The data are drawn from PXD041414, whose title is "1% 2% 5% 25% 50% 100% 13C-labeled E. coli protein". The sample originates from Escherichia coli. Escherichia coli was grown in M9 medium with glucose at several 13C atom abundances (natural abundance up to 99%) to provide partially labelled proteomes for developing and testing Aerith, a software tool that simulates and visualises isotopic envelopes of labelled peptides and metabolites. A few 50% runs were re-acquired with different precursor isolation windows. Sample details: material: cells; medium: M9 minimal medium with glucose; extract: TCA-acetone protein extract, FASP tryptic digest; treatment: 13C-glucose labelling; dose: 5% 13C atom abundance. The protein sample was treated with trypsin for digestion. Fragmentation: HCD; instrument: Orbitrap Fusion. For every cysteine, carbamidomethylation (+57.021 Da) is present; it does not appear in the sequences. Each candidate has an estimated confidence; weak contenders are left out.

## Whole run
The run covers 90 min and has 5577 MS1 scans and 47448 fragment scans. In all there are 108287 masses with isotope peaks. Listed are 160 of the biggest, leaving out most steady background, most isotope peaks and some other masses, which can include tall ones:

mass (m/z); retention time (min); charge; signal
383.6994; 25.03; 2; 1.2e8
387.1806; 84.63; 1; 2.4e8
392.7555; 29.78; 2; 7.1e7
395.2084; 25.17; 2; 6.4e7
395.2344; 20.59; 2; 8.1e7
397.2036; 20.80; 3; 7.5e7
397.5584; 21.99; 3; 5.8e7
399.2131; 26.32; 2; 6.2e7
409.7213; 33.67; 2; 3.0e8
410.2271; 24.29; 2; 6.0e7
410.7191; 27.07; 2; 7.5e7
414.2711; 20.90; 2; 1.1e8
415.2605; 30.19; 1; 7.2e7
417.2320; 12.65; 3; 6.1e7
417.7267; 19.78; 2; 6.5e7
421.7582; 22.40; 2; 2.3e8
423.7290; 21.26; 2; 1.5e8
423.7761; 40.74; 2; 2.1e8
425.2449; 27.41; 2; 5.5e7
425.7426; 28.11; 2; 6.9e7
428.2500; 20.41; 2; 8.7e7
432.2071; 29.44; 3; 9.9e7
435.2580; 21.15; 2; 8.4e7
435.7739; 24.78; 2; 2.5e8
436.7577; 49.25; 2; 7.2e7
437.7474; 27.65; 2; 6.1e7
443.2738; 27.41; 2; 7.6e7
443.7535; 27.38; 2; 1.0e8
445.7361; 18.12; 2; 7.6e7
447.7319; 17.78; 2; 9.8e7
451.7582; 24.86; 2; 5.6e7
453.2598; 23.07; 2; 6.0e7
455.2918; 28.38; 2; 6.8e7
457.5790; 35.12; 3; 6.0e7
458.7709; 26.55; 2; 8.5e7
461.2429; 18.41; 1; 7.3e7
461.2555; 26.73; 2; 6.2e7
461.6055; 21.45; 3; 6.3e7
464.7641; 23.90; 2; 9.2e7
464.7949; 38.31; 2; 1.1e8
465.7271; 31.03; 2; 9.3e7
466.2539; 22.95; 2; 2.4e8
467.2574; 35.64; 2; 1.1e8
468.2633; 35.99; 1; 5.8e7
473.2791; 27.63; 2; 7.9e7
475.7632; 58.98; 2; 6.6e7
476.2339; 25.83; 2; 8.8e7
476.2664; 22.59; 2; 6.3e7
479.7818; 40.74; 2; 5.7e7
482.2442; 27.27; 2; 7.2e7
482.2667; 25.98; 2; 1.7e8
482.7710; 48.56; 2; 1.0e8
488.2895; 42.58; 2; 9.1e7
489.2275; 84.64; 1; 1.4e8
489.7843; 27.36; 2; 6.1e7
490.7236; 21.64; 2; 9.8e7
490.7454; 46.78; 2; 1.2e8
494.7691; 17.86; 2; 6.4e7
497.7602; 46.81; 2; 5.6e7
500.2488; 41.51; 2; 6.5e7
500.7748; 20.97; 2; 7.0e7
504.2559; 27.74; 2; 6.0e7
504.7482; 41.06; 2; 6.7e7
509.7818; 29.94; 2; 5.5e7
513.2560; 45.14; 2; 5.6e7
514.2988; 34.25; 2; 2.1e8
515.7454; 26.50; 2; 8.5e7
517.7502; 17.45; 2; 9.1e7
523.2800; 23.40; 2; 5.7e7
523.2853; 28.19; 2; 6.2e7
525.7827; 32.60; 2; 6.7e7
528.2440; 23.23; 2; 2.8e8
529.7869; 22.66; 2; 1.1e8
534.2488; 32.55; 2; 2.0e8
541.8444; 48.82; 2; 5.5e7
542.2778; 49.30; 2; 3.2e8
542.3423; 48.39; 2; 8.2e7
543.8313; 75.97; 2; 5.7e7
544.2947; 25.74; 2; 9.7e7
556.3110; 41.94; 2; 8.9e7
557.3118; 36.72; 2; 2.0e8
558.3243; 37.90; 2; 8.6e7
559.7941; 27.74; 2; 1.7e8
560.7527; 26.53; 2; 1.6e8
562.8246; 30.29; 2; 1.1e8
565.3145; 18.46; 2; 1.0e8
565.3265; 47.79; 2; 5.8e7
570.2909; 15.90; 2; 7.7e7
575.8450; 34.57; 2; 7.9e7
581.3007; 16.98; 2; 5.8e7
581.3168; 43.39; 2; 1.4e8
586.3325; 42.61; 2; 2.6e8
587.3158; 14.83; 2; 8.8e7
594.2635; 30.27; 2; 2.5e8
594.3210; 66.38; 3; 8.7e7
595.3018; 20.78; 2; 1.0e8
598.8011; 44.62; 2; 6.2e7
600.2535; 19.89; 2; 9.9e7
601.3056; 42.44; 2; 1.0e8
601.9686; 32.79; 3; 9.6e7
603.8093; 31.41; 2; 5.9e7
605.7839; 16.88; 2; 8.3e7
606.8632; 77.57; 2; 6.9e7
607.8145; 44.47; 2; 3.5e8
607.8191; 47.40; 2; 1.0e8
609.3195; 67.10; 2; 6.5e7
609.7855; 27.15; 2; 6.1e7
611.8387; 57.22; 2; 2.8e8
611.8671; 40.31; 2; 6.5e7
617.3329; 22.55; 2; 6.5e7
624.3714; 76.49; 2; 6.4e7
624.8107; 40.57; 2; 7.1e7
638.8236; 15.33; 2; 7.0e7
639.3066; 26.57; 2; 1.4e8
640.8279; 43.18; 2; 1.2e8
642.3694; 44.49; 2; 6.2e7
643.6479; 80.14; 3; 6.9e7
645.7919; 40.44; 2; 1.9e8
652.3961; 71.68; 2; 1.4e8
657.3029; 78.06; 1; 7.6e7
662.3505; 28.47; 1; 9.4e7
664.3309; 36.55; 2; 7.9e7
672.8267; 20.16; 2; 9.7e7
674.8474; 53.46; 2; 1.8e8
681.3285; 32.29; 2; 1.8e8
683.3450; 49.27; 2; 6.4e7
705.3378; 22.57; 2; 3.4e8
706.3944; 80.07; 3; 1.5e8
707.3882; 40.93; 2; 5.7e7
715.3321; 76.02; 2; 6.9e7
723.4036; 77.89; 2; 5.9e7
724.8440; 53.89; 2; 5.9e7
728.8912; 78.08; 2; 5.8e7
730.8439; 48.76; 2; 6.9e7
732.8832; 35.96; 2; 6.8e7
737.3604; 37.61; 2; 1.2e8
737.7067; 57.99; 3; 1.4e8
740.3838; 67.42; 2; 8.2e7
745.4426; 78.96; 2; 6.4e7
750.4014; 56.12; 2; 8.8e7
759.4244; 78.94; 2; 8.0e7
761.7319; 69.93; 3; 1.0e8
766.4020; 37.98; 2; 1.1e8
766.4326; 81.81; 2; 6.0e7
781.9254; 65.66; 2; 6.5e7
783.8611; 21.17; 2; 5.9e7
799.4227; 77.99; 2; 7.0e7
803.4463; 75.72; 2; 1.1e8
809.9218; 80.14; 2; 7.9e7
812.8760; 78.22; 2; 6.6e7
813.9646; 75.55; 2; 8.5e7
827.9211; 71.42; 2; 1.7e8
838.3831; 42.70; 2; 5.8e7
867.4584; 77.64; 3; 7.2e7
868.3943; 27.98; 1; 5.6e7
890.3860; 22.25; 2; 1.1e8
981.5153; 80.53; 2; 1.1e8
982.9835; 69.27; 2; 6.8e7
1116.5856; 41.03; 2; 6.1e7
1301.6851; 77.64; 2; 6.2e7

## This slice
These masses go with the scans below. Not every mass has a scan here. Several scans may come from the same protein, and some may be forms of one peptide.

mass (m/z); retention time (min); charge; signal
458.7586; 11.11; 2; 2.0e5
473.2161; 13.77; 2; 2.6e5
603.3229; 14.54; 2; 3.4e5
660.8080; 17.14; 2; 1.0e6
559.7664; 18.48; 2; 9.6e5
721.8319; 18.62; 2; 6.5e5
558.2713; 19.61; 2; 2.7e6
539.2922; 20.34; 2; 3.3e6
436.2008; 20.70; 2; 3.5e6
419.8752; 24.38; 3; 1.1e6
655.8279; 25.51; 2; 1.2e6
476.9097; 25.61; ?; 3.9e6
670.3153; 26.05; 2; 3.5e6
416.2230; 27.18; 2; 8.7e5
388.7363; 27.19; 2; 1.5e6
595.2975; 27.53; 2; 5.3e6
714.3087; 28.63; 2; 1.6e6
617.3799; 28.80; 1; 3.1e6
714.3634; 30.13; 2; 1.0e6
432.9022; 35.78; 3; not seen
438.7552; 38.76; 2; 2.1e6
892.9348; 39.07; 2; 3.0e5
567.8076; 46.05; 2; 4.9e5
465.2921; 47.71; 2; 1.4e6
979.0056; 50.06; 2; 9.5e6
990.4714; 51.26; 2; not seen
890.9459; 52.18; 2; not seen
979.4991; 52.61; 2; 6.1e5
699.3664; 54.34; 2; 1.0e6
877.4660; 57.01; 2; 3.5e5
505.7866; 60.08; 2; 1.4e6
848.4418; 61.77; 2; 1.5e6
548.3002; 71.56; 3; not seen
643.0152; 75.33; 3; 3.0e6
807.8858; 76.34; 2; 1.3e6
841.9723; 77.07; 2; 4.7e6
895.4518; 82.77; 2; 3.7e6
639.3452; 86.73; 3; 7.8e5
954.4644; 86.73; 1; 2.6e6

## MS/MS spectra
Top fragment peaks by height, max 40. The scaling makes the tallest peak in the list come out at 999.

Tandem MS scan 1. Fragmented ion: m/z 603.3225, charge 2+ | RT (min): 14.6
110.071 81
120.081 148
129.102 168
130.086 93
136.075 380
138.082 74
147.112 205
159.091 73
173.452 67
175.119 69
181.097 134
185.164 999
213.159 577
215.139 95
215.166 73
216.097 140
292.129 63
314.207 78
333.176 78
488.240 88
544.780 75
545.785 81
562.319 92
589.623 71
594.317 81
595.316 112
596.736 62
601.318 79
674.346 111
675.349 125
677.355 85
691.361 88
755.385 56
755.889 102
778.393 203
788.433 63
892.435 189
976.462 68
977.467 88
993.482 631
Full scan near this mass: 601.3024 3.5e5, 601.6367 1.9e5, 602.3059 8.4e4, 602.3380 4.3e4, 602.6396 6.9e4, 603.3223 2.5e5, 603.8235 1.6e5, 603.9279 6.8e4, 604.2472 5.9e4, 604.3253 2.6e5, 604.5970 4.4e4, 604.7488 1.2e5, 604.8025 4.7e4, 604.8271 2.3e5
Peptide candidates:
1) VLTNSETNSIK: near certain, 99%
Assigned peaks:
y(1)	147.112
y(5)	562.319
y(6)	691.361
y(7)	778.393
y(8)	892.435
y(9)	993.482
b(2)	213.159
b(3)	314.207
y(1)-H2O	129.102
y(1)-NH3	130.086
y(9)-NH3	976.462
y(9)-H2O(2+)	488.240
y(10)-H2O(2+)	544.780
a(2)	185.164
precursor-H2O(2+)	594.317
int LT	215.139
int TN	216.097

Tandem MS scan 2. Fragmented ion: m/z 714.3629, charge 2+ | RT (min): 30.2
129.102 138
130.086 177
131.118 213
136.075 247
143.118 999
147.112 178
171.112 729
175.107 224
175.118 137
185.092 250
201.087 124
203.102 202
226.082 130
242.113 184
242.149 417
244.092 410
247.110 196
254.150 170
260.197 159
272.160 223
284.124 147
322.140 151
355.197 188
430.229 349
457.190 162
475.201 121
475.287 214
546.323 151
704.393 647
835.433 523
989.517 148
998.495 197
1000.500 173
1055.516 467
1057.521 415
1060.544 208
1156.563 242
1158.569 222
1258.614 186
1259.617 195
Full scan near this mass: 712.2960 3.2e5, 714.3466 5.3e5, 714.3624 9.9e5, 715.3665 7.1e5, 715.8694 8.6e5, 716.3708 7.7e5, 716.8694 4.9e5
Peptide candidates:
1) AVTTGYMGTASQIK: near certain, 99%
Assigned peaks:
y(1)	147.112
y(2)	260.197
y(4)	475.287
y(5)	546.323
y(7)	704.393
y(8)	835.433
y(9)	998.495
y(10)	1055.516
y(11)	1156.563
b(2)	171.112
b(3)	272.160
b(5)	430.229
y(1)-H2O	129.102
y(1)-NH3	130.086
b(3)-H2O	254.150
b(4)-H2O	355.197
a(2)	143.118
int TT-CO	175.107
int TT-H2O	185.092
int TT	203.102
int QI	242.149
int TGY	322.140
Y immonium	136.075

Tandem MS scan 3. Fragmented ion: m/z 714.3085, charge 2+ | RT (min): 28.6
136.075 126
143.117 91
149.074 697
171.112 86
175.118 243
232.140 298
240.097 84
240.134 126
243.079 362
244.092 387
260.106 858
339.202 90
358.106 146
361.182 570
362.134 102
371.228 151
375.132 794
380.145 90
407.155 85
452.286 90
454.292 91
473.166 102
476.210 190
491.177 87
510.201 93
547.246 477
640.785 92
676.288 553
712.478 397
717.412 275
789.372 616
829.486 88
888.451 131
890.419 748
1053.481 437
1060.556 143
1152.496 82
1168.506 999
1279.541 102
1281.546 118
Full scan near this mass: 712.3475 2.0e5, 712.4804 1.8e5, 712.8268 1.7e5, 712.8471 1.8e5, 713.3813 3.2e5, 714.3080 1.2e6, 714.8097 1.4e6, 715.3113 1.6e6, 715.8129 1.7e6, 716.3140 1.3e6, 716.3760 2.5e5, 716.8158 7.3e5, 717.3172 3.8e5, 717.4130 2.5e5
Peptide candidates:
1) MQDYTLEADEGR: near certain, 99%
Assigned peaks:
y(1)	175.118
y(2)	232.140
y(3)	361.182
y(4)	476.210
y(5)	547.246
y(6)	676.288
y(7)	789.372
y(8)	890.419
y(9)	1053.481
y(10)	1168.506
b(2)	260.106
b(3)	375.132
y(11)-NH3	1279.541
b(2)-NH3	243.079
b(3)-NH3	358.106
int QD	244.092
int DYT-H2O	362.134
int DYT	380.145
int QDY	407.155
Y immonium	136.075

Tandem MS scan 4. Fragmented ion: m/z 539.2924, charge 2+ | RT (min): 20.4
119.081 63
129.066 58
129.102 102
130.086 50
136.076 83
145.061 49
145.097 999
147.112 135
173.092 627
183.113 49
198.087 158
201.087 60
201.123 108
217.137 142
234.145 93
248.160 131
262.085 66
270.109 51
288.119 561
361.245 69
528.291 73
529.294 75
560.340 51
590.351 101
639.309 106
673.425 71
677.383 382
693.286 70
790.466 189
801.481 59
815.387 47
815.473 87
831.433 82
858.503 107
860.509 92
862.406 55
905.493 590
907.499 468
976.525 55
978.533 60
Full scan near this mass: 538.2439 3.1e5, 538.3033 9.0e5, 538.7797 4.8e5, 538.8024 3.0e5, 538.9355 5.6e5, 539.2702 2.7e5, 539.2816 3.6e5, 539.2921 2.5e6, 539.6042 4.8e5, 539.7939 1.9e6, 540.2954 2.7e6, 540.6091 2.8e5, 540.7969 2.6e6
Peptide candidates:
1) TADLSTQLTK: near certain, 99%
Assigned peaks:
y(1)	147.112
y(2)	248.160
y(3)	361.245
y(5)	590.351
y(6)	677.383
y(7)	790.466
y(8)	905.493
y(9)	976.525
b(2)	173.092
b(3)	288.119
y(1)-H2O	129.102
y(1)-NH3	130.086
b(3)-H2O	270.109
a(2)	145.097
int LS-H2O	183.113
int LS	201.123

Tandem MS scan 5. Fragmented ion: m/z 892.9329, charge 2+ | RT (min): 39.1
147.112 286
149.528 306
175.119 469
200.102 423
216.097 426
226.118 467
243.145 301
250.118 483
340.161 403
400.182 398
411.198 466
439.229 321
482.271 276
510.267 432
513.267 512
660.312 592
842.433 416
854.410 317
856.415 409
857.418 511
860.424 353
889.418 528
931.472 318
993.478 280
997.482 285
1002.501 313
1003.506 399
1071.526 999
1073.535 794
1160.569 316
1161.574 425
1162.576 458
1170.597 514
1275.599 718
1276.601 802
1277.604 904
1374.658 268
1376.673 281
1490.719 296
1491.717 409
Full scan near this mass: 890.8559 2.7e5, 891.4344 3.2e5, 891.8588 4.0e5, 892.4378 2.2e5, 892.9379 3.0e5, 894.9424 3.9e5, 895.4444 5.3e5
Peptide candidates:
1) APQNVDSALTQGPEMAR: near certain, 99%
Assigned peaks:
y(1)	175.119
y(6)	660.312
y(8)	889.418
y(9)	1002.501
y(10)	1073.535
y(11)	1160.569
y(12)	1275.599
y(13)	1374.658
y(16)(2+)	857.418
b(4)	411.198
b(5)	510.267
a(5)	482.271
int PQN	340.161
int PQNV	439.229
y(11) 13C	1161.574
y(11) 13C2	1162.576
y(12) 13C	1276.601
y(12) 13C2	1277.604

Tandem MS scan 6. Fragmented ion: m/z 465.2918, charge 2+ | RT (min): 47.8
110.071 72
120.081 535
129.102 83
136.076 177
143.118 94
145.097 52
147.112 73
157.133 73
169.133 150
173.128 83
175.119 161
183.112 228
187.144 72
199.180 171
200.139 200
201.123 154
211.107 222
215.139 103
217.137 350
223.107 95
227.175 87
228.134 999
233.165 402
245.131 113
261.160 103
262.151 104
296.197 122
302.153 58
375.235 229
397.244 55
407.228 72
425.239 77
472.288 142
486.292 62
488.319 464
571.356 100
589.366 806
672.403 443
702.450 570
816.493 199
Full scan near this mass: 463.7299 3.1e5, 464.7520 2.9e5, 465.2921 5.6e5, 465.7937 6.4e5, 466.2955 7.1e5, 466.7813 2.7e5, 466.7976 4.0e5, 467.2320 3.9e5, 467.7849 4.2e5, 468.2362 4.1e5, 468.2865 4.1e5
Peptide candidates:
1) LNITLLSR: near certain, 99%
Assigned peaks:
y(1)	175.119
y(2)	262.151
y(3)	375.235
y(4)	488.319
y(5)	589.366
y(6)	702.450
y(7)	816.493
b(2)	228.134
y(5)-H2O	571.356
b(2)-NH3	211.107
b(4)-NH3	425.239
a(2)	200.139
int LS-CO	173.128
int LS-H2O	183.112
int IT-CO	187.144
int LL-CO	199.180
int LS	201.123
int IT	215.139
int LL	227.175

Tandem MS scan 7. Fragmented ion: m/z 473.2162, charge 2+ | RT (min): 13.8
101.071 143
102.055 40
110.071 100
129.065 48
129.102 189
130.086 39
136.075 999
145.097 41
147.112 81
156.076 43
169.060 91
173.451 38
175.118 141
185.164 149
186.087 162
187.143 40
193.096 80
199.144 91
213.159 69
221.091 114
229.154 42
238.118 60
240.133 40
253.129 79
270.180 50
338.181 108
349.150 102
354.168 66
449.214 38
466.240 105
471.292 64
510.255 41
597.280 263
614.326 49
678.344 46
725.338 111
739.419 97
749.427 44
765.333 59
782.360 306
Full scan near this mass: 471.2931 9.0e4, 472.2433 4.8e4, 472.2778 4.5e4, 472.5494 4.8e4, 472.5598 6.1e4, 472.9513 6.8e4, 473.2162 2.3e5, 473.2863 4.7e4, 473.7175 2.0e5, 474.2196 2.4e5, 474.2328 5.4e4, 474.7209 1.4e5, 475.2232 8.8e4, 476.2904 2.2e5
Peptide candidates:
1) YGQMQYR: near certain, 99%
Assigned peaks:
y(1)	175.118
y(2)	338.181
y(3)	466.240
y(4)	597.280
y(5)	725.338
y(6)	782.360
b(2)	221.091
b(3)	349.150
y(3)-NH3	449.214
y(6)-NH3	765.333
a(2)	193.096
int GQ	186.087
Q immonium	101.071
Y immonium	136.075

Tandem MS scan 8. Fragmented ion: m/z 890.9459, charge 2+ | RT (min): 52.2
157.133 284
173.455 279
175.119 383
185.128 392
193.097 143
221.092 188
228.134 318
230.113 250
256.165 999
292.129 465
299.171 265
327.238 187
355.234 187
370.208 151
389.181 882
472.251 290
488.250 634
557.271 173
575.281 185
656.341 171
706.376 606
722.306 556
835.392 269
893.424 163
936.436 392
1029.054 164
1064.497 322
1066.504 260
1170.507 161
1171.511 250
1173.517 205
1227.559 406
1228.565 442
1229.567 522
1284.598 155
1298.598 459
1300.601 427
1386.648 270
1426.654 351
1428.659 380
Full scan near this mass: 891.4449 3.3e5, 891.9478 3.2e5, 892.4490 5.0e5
Peptide candidates:
1) AIAVQAYQTLGCAGMAR: near certain, 99%
Assigned peaks:
y(1)	175.119
y(7)	722.306
y(8)	835.392
y(9)	936.436
y(10)	1064.497
y(11)	1227.559
y(12)	1298.598
y(13)	1426.654
b(2)	185.128
b(3)	256.165
b(4)	355.234
a(2)	157.133
a(4)	327.238
int AVQ	299.171
int AVQA	370.208
y(11) 13C	1228.565
y(11) 13C2	1229.567

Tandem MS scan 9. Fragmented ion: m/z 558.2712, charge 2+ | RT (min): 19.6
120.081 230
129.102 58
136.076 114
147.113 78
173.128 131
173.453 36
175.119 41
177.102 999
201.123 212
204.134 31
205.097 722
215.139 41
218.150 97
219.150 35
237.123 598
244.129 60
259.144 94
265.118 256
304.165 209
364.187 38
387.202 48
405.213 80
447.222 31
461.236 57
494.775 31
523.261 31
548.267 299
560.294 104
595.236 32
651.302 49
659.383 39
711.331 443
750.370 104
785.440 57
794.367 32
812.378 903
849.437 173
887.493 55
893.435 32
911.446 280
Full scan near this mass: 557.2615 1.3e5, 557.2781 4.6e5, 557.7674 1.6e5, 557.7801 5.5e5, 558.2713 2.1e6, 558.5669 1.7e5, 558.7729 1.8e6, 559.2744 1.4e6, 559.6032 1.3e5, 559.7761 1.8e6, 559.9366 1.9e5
Peptide candidates:
1) GFVTYSNEAK: near certain, 99%
Assigned peaks:
y(1)	147.113
y(2)	218.150
y(4)	461.236
y(5)	548.267
y(6)	711.331
y(7)	812.378
y(8)	911.446
b(2)	205.097
b(3)	304.165
b(4)	405.213
y(1)-H2O	129.102
y(2)-NH3	201.123
y(7)-H2O	794.367
y(8)-H2O	893.435
y(8)-H2O(2+)	447.222
b(4)-H2O	387.202
a(2)	177.102
int TY-CO	237.123
int TY	265.118
int VTY	364.187
F immonium	120.081
Y immonium	136.076

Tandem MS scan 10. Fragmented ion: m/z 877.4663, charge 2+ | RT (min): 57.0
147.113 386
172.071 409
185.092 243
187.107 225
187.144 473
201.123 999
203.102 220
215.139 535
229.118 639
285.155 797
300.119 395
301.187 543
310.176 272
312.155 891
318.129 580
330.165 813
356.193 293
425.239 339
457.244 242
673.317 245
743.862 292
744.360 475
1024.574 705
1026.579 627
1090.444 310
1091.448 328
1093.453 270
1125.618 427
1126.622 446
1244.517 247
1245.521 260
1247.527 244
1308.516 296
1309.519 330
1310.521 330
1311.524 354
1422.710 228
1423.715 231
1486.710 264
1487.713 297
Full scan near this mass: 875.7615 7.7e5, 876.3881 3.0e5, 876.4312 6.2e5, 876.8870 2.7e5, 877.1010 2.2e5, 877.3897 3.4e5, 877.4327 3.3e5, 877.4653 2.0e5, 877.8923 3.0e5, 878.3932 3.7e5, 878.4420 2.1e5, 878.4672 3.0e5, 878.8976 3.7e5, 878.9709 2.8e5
Peptide candidates:
1) NGLACITPISALNQPGK: very likely, 90%
Assigned peaks:
y(1)	147.113
y(3)	301.187
y(10)	1024.574
y(11)	1125.618
b(2)	172.071
b(3)	285.155
b(4)	356.193
y(2)-NH3	187.107
y(11) 13C	1126.622

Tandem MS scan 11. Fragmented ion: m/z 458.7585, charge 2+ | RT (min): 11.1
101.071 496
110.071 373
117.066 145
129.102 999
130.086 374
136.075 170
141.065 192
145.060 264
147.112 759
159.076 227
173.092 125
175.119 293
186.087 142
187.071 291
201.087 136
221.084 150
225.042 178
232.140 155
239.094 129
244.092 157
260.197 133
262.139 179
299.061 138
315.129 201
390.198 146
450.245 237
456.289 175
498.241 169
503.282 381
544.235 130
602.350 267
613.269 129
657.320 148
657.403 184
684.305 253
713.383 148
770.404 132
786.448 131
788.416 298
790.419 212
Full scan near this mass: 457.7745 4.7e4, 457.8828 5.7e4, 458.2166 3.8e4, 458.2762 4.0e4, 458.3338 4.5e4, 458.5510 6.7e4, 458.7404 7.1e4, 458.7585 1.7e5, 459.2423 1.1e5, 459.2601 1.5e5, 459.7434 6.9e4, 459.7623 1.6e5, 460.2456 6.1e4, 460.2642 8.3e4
Peptide candidates:
1) KGNEDLLK: near certain, 98%
Assigned peaks:
y(1)	147.112
y(2)	260.197
y(7)	788.416
b(5)	544.235
b(6)	657.320
b(7)	770.404
y(1)-H2O	129.102
y(1)-NH3	130.086
y(6)-H2O	713.383
precursor-NH3(2+)	450.245

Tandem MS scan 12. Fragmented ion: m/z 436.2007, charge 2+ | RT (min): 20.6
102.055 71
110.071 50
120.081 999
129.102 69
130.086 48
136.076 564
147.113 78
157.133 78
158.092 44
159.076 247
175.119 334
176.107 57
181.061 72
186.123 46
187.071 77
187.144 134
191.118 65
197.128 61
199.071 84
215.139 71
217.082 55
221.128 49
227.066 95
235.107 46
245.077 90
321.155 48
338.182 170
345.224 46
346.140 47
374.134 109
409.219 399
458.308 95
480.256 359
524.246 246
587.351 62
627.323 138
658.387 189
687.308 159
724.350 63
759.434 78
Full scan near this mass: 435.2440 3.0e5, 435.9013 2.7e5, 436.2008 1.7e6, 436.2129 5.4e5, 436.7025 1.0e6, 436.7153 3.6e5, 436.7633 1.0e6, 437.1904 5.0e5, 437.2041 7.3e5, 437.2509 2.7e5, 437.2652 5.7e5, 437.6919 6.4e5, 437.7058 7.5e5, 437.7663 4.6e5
Peptide candidates:
1) EDFAAYR: near certain, 99%
Assigned peaks:
y(1)	175.119
y(2)	338.182
y(3)	409.219
y(4)	480.256
y(5)	627.323
b(2)	245.077
y(1)-NH3	158.092
y(2)-NH3	321.155
b(2)-H2O	227.066
b(3)-H2O	374.134
a(1)	102.055
a(2)	217.082
int AY	235.107
F immonium	120.081
Y immonium	136.076
Probable second peptide in the scan: LTAEIVAR/2 at m/z 436.76, with b(2) 215.139, y(3) 345.224, y(4) 458.308, y(5) 587.351, y(6) 658.387, y(7) 759.434

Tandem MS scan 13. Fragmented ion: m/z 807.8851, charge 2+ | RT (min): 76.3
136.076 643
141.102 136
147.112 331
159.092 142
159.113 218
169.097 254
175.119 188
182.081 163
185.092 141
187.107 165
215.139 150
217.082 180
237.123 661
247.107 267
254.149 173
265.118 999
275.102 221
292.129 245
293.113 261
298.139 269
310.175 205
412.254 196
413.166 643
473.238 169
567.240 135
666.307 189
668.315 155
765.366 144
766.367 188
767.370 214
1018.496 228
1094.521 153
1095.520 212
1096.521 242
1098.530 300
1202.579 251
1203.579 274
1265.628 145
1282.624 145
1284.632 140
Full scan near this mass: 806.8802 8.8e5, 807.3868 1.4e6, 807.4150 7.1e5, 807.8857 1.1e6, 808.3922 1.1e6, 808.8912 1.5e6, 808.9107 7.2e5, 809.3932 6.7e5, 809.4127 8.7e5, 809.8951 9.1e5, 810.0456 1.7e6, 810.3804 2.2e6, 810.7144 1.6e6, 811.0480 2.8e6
Peptide candidates:
1) TYFPSPWSGLMEAK at M+1: toss-up, 45%
Assigned peaks:
y(1)	147.112
y(9)	1018.496
y(11)	1202.579
b(2)	265.118
b(2)-H2O	247.107
a(2)	237.123
Y immonium	136.076
W immonium	159.092
y(11) 13C	1203.579

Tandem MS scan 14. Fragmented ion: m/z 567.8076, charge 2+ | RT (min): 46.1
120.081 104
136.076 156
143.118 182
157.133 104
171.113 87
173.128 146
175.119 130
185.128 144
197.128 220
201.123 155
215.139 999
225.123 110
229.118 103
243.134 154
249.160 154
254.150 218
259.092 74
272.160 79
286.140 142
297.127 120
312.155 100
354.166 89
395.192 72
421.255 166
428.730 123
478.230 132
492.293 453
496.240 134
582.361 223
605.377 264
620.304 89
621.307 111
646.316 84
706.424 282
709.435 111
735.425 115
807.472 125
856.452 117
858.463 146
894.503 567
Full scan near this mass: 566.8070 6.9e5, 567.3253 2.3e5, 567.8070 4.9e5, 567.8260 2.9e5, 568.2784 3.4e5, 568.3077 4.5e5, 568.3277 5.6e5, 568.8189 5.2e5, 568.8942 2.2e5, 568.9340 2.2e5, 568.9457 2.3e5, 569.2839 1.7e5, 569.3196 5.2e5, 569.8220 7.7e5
Peptide candidates:
1) IYPLDLENR at M+2: toss-up, 55%
Assigned peaks:
y(1)	175.119
y(5)	646.316
y(7)	856.452
y(7)(2+)	428.730
a(2)	249.160
Y immonium	136.076

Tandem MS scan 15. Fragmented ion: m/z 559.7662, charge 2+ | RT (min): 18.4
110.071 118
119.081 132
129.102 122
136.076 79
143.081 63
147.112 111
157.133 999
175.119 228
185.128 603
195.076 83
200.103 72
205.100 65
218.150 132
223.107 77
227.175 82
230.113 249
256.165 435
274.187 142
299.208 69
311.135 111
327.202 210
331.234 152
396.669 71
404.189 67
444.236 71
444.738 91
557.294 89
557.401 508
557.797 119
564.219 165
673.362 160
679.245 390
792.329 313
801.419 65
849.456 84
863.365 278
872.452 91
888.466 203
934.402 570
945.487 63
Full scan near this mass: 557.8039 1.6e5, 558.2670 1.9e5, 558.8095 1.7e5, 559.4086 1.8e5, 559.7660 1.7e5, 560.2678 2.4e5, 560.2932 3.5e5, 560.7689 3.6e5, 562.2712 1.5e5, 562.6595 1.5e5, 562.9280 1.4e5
Peptide candidates:
1) AIAALDCNDR: near certain, 99%
Assigned peaks:
y(1)	175.119
y(3)	404.189
y(4)	564.219
y(5)	679.245
y(6)	792.329
y(6)(2+)	396.669
y(7)	863.365
y(8)	934.402
b(2)	185.128
b(3)	256.165
b(4)	327.202
a(2)	157.133
a(4)	299.208
int AA	143.081

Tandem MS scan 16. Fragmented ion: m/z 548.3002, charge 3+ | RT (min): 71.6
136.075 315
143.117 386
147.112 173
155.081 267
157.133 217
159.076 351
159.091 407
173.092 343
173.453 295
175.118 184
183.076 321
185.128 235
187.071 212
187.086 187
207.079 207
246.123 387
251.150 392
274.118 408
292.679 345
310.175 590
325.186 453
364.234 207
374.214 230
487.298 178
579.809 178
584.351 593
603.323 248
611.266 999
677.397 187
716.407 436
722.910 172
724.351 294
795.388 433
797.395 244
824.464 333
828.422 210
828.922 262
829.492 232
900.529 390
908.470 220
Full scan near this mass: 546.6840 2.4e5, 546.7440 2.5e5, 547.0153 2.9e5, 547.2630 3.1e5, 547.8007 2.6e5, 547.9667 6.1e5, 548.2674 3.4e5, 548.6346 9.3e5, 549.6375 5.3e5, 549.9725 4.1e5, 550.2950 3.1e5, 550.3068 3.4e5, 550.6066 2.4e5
Peptide candidates:
1) EAGIIHILALGEDYK at M+1: near certain, 99%
Assigned peaks:
y(1)	147.112
y(2)	310.175
y(5)	611.266
y(6)	724.351
y(7)	795.388
y(8)	908.470
y(10)(2+)	579.809
b(2)-H2O	183.076
b(6)-H2O	603.323
b(7)-H2O	716.407
b(8)-H2O	829.492
b(9)-H2O	900.529
a(2)	173.092
int LA-CO	157.133
int GE-CO	159.076
int LA	185.128
int GE	187.071
int IH	251.150
int IIH	364.234
Y immonium	136.075

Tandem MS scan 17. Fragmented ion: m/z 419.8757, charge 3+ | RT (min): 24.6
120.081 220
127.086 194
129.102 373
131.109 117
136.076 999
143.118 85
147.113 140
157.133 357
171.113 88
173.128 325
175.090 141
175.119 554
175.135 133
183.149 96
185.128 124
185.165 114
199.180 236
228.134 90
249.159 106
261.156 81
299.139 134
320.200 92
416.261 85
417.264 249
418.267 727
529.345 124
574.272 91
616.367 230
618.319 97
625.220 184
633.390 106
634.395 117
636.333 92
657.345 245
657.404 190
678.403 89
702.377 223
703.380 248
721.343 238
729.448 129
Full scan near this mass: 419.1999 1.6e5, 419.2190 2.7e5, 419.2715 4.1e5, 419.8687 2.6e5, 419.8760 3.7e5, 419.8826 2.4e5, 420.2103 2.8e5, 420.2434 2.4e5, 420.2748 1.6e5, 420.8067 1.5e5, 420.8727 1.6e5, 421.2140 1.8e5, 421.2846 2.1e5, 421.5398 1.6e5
Peptide candidates:
1) HNEEDPIFVR at M+2: long shot, 30%
2) NIRCRHCNK: long shot, 5%
Different peptides fit this precursor.
Assigned peaks, taking the likeliest candidate:
y(1)	175.119
b(5)	625.220
F immonium	120.081

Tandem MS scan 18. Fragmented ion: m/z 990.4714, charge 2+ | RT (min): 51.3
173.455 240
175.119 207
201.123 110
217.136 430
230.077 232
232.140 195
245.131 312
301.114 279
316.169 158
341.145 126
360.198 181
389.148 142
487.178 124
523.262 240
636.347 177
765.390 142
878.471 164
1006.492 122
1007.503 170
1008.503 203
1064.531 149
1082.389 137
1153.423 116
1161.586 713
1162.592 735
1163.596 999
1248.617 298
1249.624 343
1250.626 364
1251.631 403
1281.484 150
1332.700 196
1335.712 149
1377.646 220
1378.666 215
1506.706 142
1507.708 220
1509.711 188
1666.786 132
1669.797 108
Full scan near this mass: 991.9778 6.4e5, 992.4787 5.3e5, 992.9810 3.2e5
Peptide candidates:
1) MLAGTEESPGEIELYQGR: near certain, 99%
Assigned peaks:
y(1)	175.119
y(2)	232.140
y(3)	360.198
y(4)	523.262
y(5)	636.347
y(6)	765.390
y(7)	878.471
y(8)	1007.503
y(9)	1064.531
y(10)	1161.586
y(11)	1248.617
y(12)	1377.646
y(13)	1506.706
b(2)	245.131
b(3)	316.169
a(2)	217.136
y(8) 13C	1008.503
y(10) 13C	1162.592
y(10) 13C2	1163.596
y(11) 13C	1249.624
y(11) 13C2	1250.626
y(11) 13C3	1251.631
y(13) 13C	1507.708

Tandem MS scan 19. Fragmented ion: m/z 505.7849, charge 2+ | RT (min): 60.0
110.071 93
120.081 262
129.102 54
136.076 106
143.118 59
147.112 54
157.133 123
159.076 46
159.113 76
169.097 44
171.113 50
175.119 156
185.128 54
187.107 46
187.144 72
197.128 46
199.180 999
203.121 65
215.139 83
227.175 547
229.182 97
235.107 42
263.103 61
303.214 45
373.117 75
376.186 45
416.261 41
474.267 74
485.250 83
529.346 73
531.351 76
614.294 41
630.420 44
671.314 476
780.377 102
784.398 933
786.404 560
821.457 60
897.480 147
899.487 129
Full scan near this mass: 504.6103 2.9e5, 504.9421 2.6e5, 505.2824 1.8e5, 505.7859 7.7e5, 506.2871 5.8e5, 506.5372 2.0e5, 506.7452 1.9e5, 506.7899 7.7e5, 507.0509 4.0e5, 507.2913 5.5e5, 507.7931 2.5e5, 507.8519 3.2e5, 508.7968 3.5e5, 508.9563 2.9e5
Peptide candidates:
1) ILLGEYFR: near certain, 99%
Assigned peaks:
y(1)	175.119
y(3)	485.250
y(4)	614.294
y(5)	671.314
y(6)	784.398
y(7)	897.480
b(2)	227.175
a(2)	199.180
int LG-CO	143.118
int LG	171.113
F immonium	120.081
Y immonium	136.076

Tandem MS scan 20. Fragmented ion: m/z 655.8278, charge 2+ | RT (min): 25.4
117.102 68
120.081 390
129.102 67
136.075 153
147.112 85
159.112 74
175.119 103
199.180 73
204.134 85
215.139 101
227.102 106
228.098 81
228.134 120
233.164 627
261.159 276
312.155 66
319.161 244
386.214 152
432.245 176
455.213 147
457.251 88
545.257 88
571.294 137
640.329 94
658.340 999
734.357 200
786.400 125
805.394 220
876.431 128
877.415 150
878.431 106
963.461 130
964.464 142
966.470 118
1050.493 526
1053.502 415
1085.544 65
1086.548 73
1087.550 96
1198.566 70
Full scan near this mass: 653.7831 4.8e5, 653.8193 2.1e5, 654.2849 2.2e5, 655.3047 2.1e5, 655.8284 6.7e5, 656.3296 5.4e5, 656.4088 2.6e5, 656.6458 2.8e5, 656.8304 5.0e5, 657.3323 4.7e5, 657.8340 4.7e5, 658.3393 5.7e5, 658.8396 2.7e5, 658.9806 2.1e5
Peptide candidates:
1) IFSSAAYNAGPGR: near certain, 99%
Assigned peaks:
y(1)	175.119
y(4)	386.214
y(5)	457.251
y(6)	571.294
y(7)	734.357
y(8)	805.394
y(9)	876.431
y(10)	963.461
y(11)	1050.493
b(2)	261.159
a(2)	233.164
F immonium	120.081
Y immonium	136.075
y(10) 13C	964.464

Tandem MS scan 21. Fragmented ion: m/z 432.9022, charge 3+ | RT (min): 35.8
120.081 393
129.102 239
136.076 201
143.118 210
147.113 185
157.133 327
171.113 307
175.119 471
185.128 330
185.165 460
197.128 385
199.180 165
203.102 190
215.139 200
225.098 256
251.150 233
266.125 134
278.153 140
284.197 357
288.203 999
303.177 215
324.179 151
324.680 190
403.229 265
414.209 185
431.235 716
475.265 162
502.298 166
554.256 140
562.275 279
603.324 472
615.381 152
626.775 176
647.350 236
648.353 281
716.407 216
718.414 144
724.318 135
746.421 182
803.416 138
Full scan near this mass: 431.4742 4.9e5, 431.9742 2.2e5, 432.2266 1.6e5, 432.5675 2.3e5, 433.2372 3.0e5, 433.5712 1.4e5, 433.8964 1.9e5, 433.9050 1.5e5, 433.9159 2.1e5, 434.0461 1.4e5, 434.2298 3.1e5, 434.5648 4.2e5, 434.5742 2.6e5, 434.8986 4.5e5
Peptide candidates:
1) EILHQLMQQR at M+1: near certain, 99%
Assigned peaks:
y(1)	175.119
y(2)	303.177
y(3)	431.235
y(4)	562.275
y(6)	803.416
y(3)-NH3	414.209
b(4)-H2O	475.265
b(5)-H2O	603.324
b(6)-H2O	716.407
a(2)	215.139

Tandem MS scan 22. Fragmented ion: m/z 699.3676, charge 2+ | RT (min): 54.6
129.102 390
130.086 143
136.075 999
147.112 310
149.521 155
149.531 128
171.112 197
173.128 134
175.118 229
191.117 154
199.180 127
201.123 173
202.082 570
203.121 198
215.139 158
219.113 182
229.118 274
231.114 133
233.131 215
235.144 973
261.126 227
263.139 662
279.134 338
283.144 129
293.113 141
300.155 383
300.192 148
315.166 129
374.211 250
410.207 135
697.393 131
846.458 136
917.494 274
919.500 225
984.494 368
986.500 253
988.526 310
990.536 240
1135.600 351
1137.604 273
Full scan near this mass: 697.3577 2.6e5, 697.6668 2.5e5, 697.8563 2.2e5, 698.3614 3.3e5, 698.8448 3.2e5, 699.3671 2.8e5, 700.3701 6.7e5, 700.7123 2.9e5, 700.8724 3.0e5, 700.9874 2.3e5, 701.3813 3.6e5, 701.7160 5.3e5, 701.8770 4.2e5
Peptide candidates:
1) VYFAADEQTLLK: very likely, 90%
Assigned peaks:
y(1)	147.112
y(7)	846.458
y(8)	917.494
y(9)	988.526
y(10)	1135.600
b(2)	263.139
b(3)	410.207
y(1)-H2O	129.102
y(1)-NH3	130.086
a(2)	235.144
Y immonium	136.075

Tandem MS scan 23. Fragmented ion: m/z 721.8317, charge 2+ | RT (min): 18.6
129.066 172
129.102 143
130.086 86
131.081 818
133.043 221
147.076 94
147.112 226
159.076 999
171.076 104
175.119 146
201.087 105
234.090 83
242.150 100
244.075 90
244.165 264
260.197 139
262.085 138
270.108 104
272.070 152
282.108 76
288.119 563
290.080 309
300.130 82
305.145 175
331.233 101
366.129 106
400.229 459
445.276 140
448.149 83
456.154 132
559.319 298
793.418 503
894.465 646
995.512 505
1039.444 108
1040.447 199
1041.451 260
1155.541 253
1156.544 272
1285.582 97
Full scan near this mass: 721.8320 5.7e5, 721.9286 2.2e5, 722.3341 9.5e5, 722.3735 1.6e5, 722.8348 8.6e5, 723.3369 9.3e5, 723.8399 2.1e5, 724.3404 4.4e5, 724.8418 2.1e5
Peptide candidates:
1) SAECTTAYNNALK: near certain, 99%
Assigned peaks:
y(1)	147.112
y(2)	260.197
y(3)	331.233
y(4)	445.276
y(5)	559.319
y(7)	793.418
y(8)	894.465
y(9)	995.512
y(10)	1155.541
b(2)	159.076
b(3)	288.119
b(4)	448.149
y(1)-H2O	129.102
y(1)-NH3	130.086
b(3)-H2O	270.108
a(2)	131.081
int AE	201.087
int CT-CO	234.090
int CT-H2O	244.075
int CT	262.085
int EC-H2O	272.070
int EC	290.080
int NNA	300.130
C(cam) immonium	133.043
y(10) 13C	1156.544

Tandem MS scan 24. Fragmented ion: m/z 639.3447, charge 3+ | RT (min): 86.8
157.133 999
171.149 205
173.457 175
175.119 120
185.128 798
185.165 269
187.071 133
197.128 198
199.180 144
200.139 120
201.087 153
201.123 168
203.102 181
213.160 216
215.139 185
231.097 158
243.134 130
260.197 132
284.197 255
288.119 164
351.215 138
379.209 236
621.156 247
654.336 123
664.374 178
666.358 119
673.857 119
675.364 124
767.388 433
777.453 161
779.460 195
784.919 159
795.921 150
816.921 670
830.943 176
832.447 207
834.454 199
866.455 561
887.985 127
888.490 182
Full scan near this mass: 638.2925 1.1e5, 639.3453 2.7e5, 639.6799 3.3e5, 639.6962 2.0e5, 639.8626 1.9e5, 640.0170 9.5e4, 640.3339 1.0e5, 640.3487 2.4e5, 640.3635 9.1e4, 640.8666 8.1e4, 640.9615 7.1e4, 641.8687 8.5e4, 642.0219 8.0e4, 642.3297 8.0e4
Peptide candidates:
1) ALVVDDEFHLIGM(ox)ITVK: very likely, 90%
Assigned peaks:
y(6)	664.374
y(7)	777.453
y(13)(2+)	767.388
y(14)(2+)	816.921
y(15)(2+)	866.455
b(2)	185.128
b(3)	284.197
y(14)-CH4SO(2+)	784.919
y(15)-CH4SO(2+)	834.454
a(2)	157.133
int LV-CO	185.165
int IT-H2O	197.128
int TV	201.123
int LV	213.160
int IT	215.139

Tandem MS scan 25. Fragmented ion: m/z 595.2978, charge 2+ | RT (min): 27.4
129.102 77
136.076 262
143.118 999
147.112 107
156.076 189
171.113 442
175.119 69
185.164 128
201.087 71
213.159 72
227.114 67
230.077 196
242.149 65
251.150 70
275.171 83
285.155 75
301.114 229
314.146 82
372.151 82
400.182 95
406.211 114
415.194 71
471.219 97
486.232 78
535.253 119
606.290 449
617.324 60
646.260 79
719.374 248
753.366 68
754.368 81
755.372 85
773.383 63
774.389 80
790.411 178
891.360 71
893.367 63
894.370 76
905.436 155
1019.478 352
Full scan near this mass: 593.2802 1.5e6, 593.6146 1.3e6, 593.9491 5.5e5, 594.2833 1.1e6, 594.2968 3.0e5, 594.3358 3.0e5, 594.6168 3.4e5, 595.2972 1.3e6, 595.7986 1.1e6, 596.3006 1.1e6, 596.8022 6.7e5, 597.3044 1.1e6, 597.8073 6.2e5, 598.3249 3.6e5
Peptide candidates:
1) AVNDAIAEMQK: near certain, 99%
Assigned peaks:
y(1)	147.112
y(2)	275.171
y(3)	406.211
y(4)	535.253
y(5)	606.290
y(6)	719.374
y(7)	790.411
y(8)	905.436
y(9)	1019.478
b(2)	171.113
b(3)	285.155
b(4)	400.182
b(5)	471.219
y(1)-H2O	129.102
y(7)-NH3	773.383
a(2)	143.118
int AE	201.087
int ND	230.077
int NDA	301.114

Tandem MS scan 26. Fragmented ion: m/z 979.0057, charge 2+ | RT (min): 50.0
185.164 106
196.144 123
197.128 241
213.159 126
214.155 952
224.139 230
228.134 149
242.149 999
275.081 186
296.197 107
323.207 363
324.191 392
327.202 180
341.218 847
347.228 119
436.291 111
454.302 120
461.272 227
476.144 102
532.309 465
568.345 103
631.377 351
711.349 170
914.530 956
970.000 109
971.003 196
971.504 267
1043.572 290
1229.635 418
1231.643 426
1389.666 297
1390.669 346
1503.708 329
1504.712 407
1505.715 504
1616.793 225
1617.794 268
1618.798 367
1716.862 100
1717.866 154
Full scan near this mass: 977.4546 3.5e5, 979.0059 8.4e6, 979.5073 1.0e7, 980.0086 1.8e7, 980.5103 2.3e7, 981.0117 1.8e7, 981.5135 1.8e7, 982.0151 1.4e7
Peptide candidates:
1) QIVLNCGEEPSVVANTVK: near certain, 99%
Assigned peaks:
y(3)	347.228
y(4)	461.272
y(5)	532.309
y(6)	631.377
y(9)	914.530
y(10)	1043.572
y(12)	1229.635
y(13)	1389.666
y(14)	1503.708
y(15)	1616.793
b(2)	242.149
b(3)	341.218
b(4)	454.302
b(5)	568.345
b(2)-H2O	224.139
b(3)-H2O	323.207
b(3)-NH3	324.191
b(4)-H2O	436.291
b(6)-NH3	711.349
a(2)	214.155
precursor-H2O(2+)	970.000
int IV-CO	185.164
int IV	213.159
int LN	228.134
int NC	275.081
int VLN	327.202
int CGEE	476.144
y(13) 13C	1390.669
y(14) 13C	1504.712
y(14) 13C2	1505.715
y(15) 13C	1617.794
y(15) 13C2	1618.798

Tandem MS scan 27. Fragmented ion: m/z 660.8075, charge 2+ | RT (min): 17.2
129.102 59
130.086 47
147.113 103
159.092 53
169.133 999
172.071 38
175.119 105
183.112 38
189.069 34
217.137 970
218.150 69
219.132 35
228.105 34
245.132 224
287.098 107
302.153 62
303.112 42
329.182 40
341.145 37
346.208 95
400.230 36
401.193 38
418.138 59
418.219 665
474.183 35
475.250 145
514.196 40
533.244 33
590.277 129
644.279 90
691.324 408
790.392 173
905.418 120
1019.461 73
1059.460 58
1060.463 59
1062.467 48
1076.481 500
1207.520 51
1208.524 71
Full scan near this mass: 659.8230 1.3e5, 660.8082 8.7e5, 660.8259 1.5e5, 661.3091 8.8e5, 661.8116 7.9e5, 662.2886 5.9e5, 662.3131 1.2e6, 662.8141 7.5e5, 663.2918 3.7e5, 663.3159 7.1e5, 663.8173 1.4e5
Peptide candidates:
1) LMGNDVTDEQAK: near certain, 99%
Assigned peaks:
y(1)	147.113
y(2)	218.150
y(3)	346.208
y(4)	475.250
y(5)	590.277
y(6)	691.324
y(7)	790.392
y(8)	905.418
y(9)	1019.461
y(10)	1076.481
y(11)	1207.520
b(2)	245.132
b(3)	302.153
y(1)-H2O	129.102
y(1)-NH3	130.086
y(3)-NH3	329.182
y(10)-NH3	1059.460
b(5)-NH3	514.196
a(2)	217.137
int GN	172.071
int MG	189.069
int GND	287.098
int MGN	303.112
int MGND	418.138
int TDEQ	474.183
y(10)-NH3 13C	1060.463
y(11) 13C	1208.524

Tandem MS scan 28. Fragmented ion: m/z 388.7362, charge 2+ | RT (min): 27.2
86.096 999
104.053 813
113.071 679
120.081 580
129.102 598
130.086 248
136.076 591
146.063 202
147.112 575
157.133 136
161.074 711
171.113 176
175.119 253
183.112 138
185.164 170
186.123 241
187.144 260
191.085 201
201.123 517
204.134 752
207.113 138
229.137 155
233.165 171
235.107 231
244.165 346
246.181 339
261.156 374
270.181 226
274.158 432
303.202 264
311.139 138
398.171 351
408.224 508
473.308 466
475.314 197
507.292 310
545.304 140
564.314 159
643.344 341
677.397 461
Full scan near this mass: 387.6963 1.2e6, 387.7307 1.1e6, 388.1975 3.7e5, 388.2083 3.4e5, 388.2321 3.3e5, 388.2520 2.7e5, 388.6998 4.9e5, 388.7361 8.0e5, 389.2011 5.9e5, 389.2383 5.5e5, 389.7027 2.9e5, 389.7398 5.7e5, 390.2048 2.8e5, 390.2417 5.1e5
Peptide candidates:
1) VGIVFGGK: near certain, 99%
Assigned peaks:
y(1)	147.112
y(2)	204.134
y(3)	261.156
y(4)	408.224
y(5)	507.292
y(7)	677.397
b(3)	270.181
y(1)-NH3	130.086
y(2)-H2O	186.123
a(2)	129.102
L/I immonium	86.096
F immonium	120.081

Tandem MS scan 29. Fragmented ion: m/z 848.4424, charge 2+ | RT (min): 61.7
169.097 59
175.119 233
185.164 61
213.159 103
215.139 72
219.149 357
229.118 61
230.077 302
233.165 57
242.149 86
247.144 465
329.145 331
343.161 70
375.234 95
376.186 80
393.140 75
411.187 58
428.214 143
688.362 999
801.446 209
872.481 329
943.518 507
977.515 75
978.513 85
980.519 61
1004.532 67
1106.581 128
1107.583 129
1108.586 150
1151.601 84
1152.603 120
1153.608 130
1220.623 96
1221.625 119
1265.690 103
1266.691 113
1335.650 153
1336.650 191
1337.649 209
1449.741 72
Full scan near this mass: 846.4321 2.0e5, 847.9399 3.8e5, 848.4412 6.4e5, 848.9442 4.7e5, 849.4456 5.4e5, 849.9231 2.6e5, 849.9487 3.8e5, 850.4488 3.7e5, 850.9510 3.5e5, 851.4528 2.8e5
Peptide candidates:
1) VFIDNYAAIPSESIR at M+1: near certain, 99%
Assigned peaks:
y(1)	175.119
y(3)	375.234
y(6)	688.362
y(7)	801.446
y(8)	872.481
y(9)	943.518
y(10)	1106.581
y(11)	1220.623
y(12)	1335.650
b(2)	247.144
a(2)	219.149
int ID	229.118
int DN	230.077
int IDN	343.161
int FID	376.186
int DNY	393.140
y(10) 13C	1107.583
y(10) 13C2	1108.586
y(11) 13C	1221.625
y(12) 13C	1336.650
y(12) 13C2	1337.649

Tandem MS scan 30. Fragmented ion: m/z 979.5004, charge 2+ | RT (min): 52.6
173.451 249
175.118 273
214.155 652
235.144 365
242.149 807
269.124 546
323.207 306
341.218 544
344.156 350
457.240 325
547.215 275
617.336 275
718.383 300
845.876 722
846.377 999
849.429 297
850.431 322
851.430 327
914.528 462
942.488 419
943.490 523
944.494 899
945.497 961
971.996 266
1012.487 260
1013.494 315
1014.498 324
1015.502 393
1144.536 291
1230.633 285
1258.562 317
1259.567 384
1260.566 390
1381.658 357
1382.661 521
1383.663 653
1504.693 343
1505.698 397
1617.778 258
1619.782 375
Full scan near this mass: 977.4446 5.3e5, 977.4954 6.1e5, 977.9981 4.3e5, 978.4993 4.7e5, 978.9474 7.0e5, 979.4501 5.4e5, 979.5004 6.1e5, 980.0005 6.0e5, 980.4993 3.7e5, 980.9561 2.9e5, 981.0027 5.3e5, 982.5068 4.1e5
Peptide candidates:
1) QIVLN(deam)CGEEPSVVANTVK: toss-up, 45%
Assigned peaks:
y(9)	914.528
y(14)	1504.693
y(15)	1617.778
b(2)	242.149
b(3)	341.218
b(3)-H2O	323.207
a(2)	214.155
y(14) 13C	1505.698

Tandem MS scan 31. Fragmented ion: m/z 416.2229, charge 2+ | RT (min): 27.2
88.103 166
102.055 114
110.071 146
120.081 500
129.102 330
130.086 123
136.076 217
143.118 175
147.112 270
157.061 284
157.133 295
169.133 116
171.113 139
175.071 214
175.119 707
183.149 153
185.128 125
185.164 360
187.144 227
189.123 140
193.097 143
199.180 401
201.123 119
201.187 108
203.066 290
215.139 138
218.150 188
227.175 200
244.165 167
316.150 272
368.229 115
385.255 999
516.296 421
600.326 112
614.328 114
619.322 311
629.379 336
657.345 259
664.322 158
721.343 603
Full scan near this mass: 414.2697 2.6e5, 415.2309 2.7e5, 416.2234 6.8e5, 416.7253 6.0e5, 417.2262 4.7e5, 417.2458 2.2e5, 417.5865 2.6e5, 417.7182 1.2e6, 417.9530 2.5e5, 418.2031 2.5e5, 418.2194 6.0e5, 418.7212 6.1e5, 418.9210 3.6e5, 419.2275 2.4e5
Peptide candidates:
1) SDLMPIR: very likely, 95%
Assigned peaks:
y(1)	175.119
y(3)	385.255
y(4)	516.296
y(5)	629.379
b(2)	203.066
b(3)	316.150
y(3)-NH3	368.229
a(2)	175.071

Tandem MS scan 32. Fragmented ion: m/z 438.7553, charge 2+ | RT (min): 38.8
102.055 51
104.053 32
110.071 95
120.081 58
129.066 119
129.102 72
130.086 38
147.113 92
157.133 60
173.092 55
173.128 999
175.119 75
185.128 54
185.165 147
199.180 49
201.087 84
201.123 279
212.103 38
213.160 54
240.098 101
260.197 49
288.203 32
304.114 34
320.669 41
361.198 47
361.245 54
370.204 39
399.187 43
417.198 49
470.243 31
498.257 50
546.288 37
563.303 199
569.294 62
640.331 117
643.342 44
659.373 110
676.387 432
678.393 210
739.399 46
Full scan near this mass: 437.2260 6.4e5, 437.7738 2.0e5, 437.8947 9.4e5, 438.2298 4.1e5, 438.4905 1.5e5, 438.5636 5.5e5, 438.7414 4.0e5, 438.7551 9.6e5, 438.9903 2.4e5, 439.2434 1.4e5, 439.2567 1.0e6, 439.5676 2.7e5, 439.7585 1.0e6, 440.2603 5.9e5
Peptide candidates:
1) SLLSDTLK: near certain, 99%
Assigned peaks:
y(1)	147.113
y(2)	260.197
y(3)	361.245
y(5)	563.303
y(6)	676.387
b(2)	201.123
y(1)-H2O	129.102
y(1)-NH3	130.086
b(5)-H2O	498.257
a(2)	173.128
int SDT	304.114
int LSDT	417.198

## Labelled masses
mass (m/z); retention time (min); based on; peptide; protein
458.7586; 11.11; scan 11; KGNEDLLK; tcyJ
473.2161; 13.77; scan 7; YGQMQYR; gpr
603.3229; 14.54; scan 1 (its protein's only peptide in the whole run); VLTNSETNSIK; yjbD (rests on one peptide)
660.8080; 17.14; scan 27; LMGNDVTDEQAK; slt
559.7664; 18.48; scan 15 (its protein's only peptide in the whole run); AIAALDCNDR; dkgB (rests on one peptide)
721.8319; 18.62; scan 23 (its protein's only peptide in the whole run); SAECTTAYNNALK; ygiB (rests on one peptide)
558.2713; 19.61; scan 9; GFVTYSNEAK; pncC
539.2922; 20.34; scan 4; TADLSTQLTK; guaB
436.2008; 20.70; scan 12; EDFAAYR; gpr
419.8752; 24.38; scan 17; HNEEDPIFVR at M+2 (only a guess); solA, if the peptide is right
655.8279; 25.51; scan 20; IFSSAAYNAGPGR; slt
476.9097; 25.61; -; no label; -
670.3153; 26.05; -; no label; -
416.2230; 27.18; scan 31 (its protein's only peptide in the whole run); SDLMPIR; yfcF (rests on one peptide)
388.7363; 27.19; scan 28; VGIVFGGK; ddlA
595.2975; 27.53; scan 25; AVNDAIAEMQK; tcyJ
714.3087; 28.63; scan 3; MQDYTLEADEGR; sdhB
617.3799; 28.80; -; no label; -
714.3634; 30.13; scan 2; AVTTGYMGTASQIK; pdxK
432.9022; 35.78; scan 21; EILHQLMQQR at M+1; slt
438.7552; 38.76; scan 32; SLLSDTLK; pdxK
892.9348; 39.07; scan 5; APQNVDSALTQGPEMAR; slt
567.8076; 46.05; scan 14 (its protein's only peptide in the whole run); IYPLDLENR at M+2 (uncertain); yfcF, if the peptide is right (rests on one peptide)
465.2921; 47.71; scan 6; LNITLLSR; ydhS
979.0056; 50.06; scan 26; QIVLNCGEEPSVVANTVK; groEL
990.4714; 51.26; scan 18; MLAGTEESPGEIELYQGR; guaB
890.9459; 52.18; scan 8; AIAVQAYQTLGCAGMAR; ddlA
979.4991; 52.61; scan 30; QIVLN(deam)CGEEPSVVANTVK (only a guess); groEL, if the peptide is right
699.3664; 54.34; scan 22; VYFAADEQTLLK; seqA
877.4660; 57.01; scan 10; NGLACITPISALNQPGK; sdhB
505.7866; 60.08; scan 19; ILLGEYFR; ydhS
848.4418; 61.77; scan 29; VFIDNYAAIPSESIR at M+1; ydhS
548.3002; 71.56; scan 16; EAGIIHILALGEDYK at M+1; ydhS
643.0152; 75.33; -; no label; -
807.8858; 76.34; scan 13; TYFPSPWSGLMEAK at M+1 (only a guess); ydhS, if the peptide is right
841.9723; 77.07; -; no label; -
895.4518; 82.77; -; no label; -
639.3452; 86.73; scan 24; ALVVDDEFHLIGM(ox)ITVK; guaB
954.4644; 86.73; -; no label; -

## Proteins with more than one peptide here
- Scans 2 and 32: 2 peptides of Pyridoxine/pyridoxal/pyridoxamine kinase (pdxK, Q8XBL0). These scans cover residues 91-104 and 183-190 of its 283 residues.
- Scans 3 and 10: 2 peptides of Succinate dehydrogenase iron-sulfur subunit (sdhB, P07014). These scans cover residues 20-31 and 71-87 of its 238 residues.
- Scans 4, 18 and 24: 3 peptides of Inosine-5'-monophosphate dehydrogenase (guaB, P0ADG8). These scans cover residues 27-36, 183-199 and 363-380 of its 488 residues.
- Scans 5, 20, 21 and 27: 4 peptides of Soluble lytic murein transglycosylase (slt, P0AGC4). These scans cover residues 289-300, 367-376, 398-414 and 573-585 of its 645 residues.
- Scans 6, 16, 19 and 29: 4 peptides of Uncharacterized protein YdhS (ydhS, P77148). These scans cover residues 100-107, 236-243, 382-396 and 403-417 of its 534 residues. Scan 13 may belong here too.
- Scans 7 and 12: 2 peptides of L-glyceraldehyde 3-phosphate reductase (gpr, Q8X529). These scans cover residues 10-16 and 83-89 of its 346 residues.
- Scans 8 and 28: 2 peptides of D-alanine--D-alanine ligase A (ddlA, P0A6J9). These scans cover residues 6-13 and 284-300 of its 364 residues.
- Scans 11 and 25: 2 peptides of L-cystine-binding protein TcyJ (tcyJ, P0AEM9). These scans cover residues 230-248 of its 266 residues.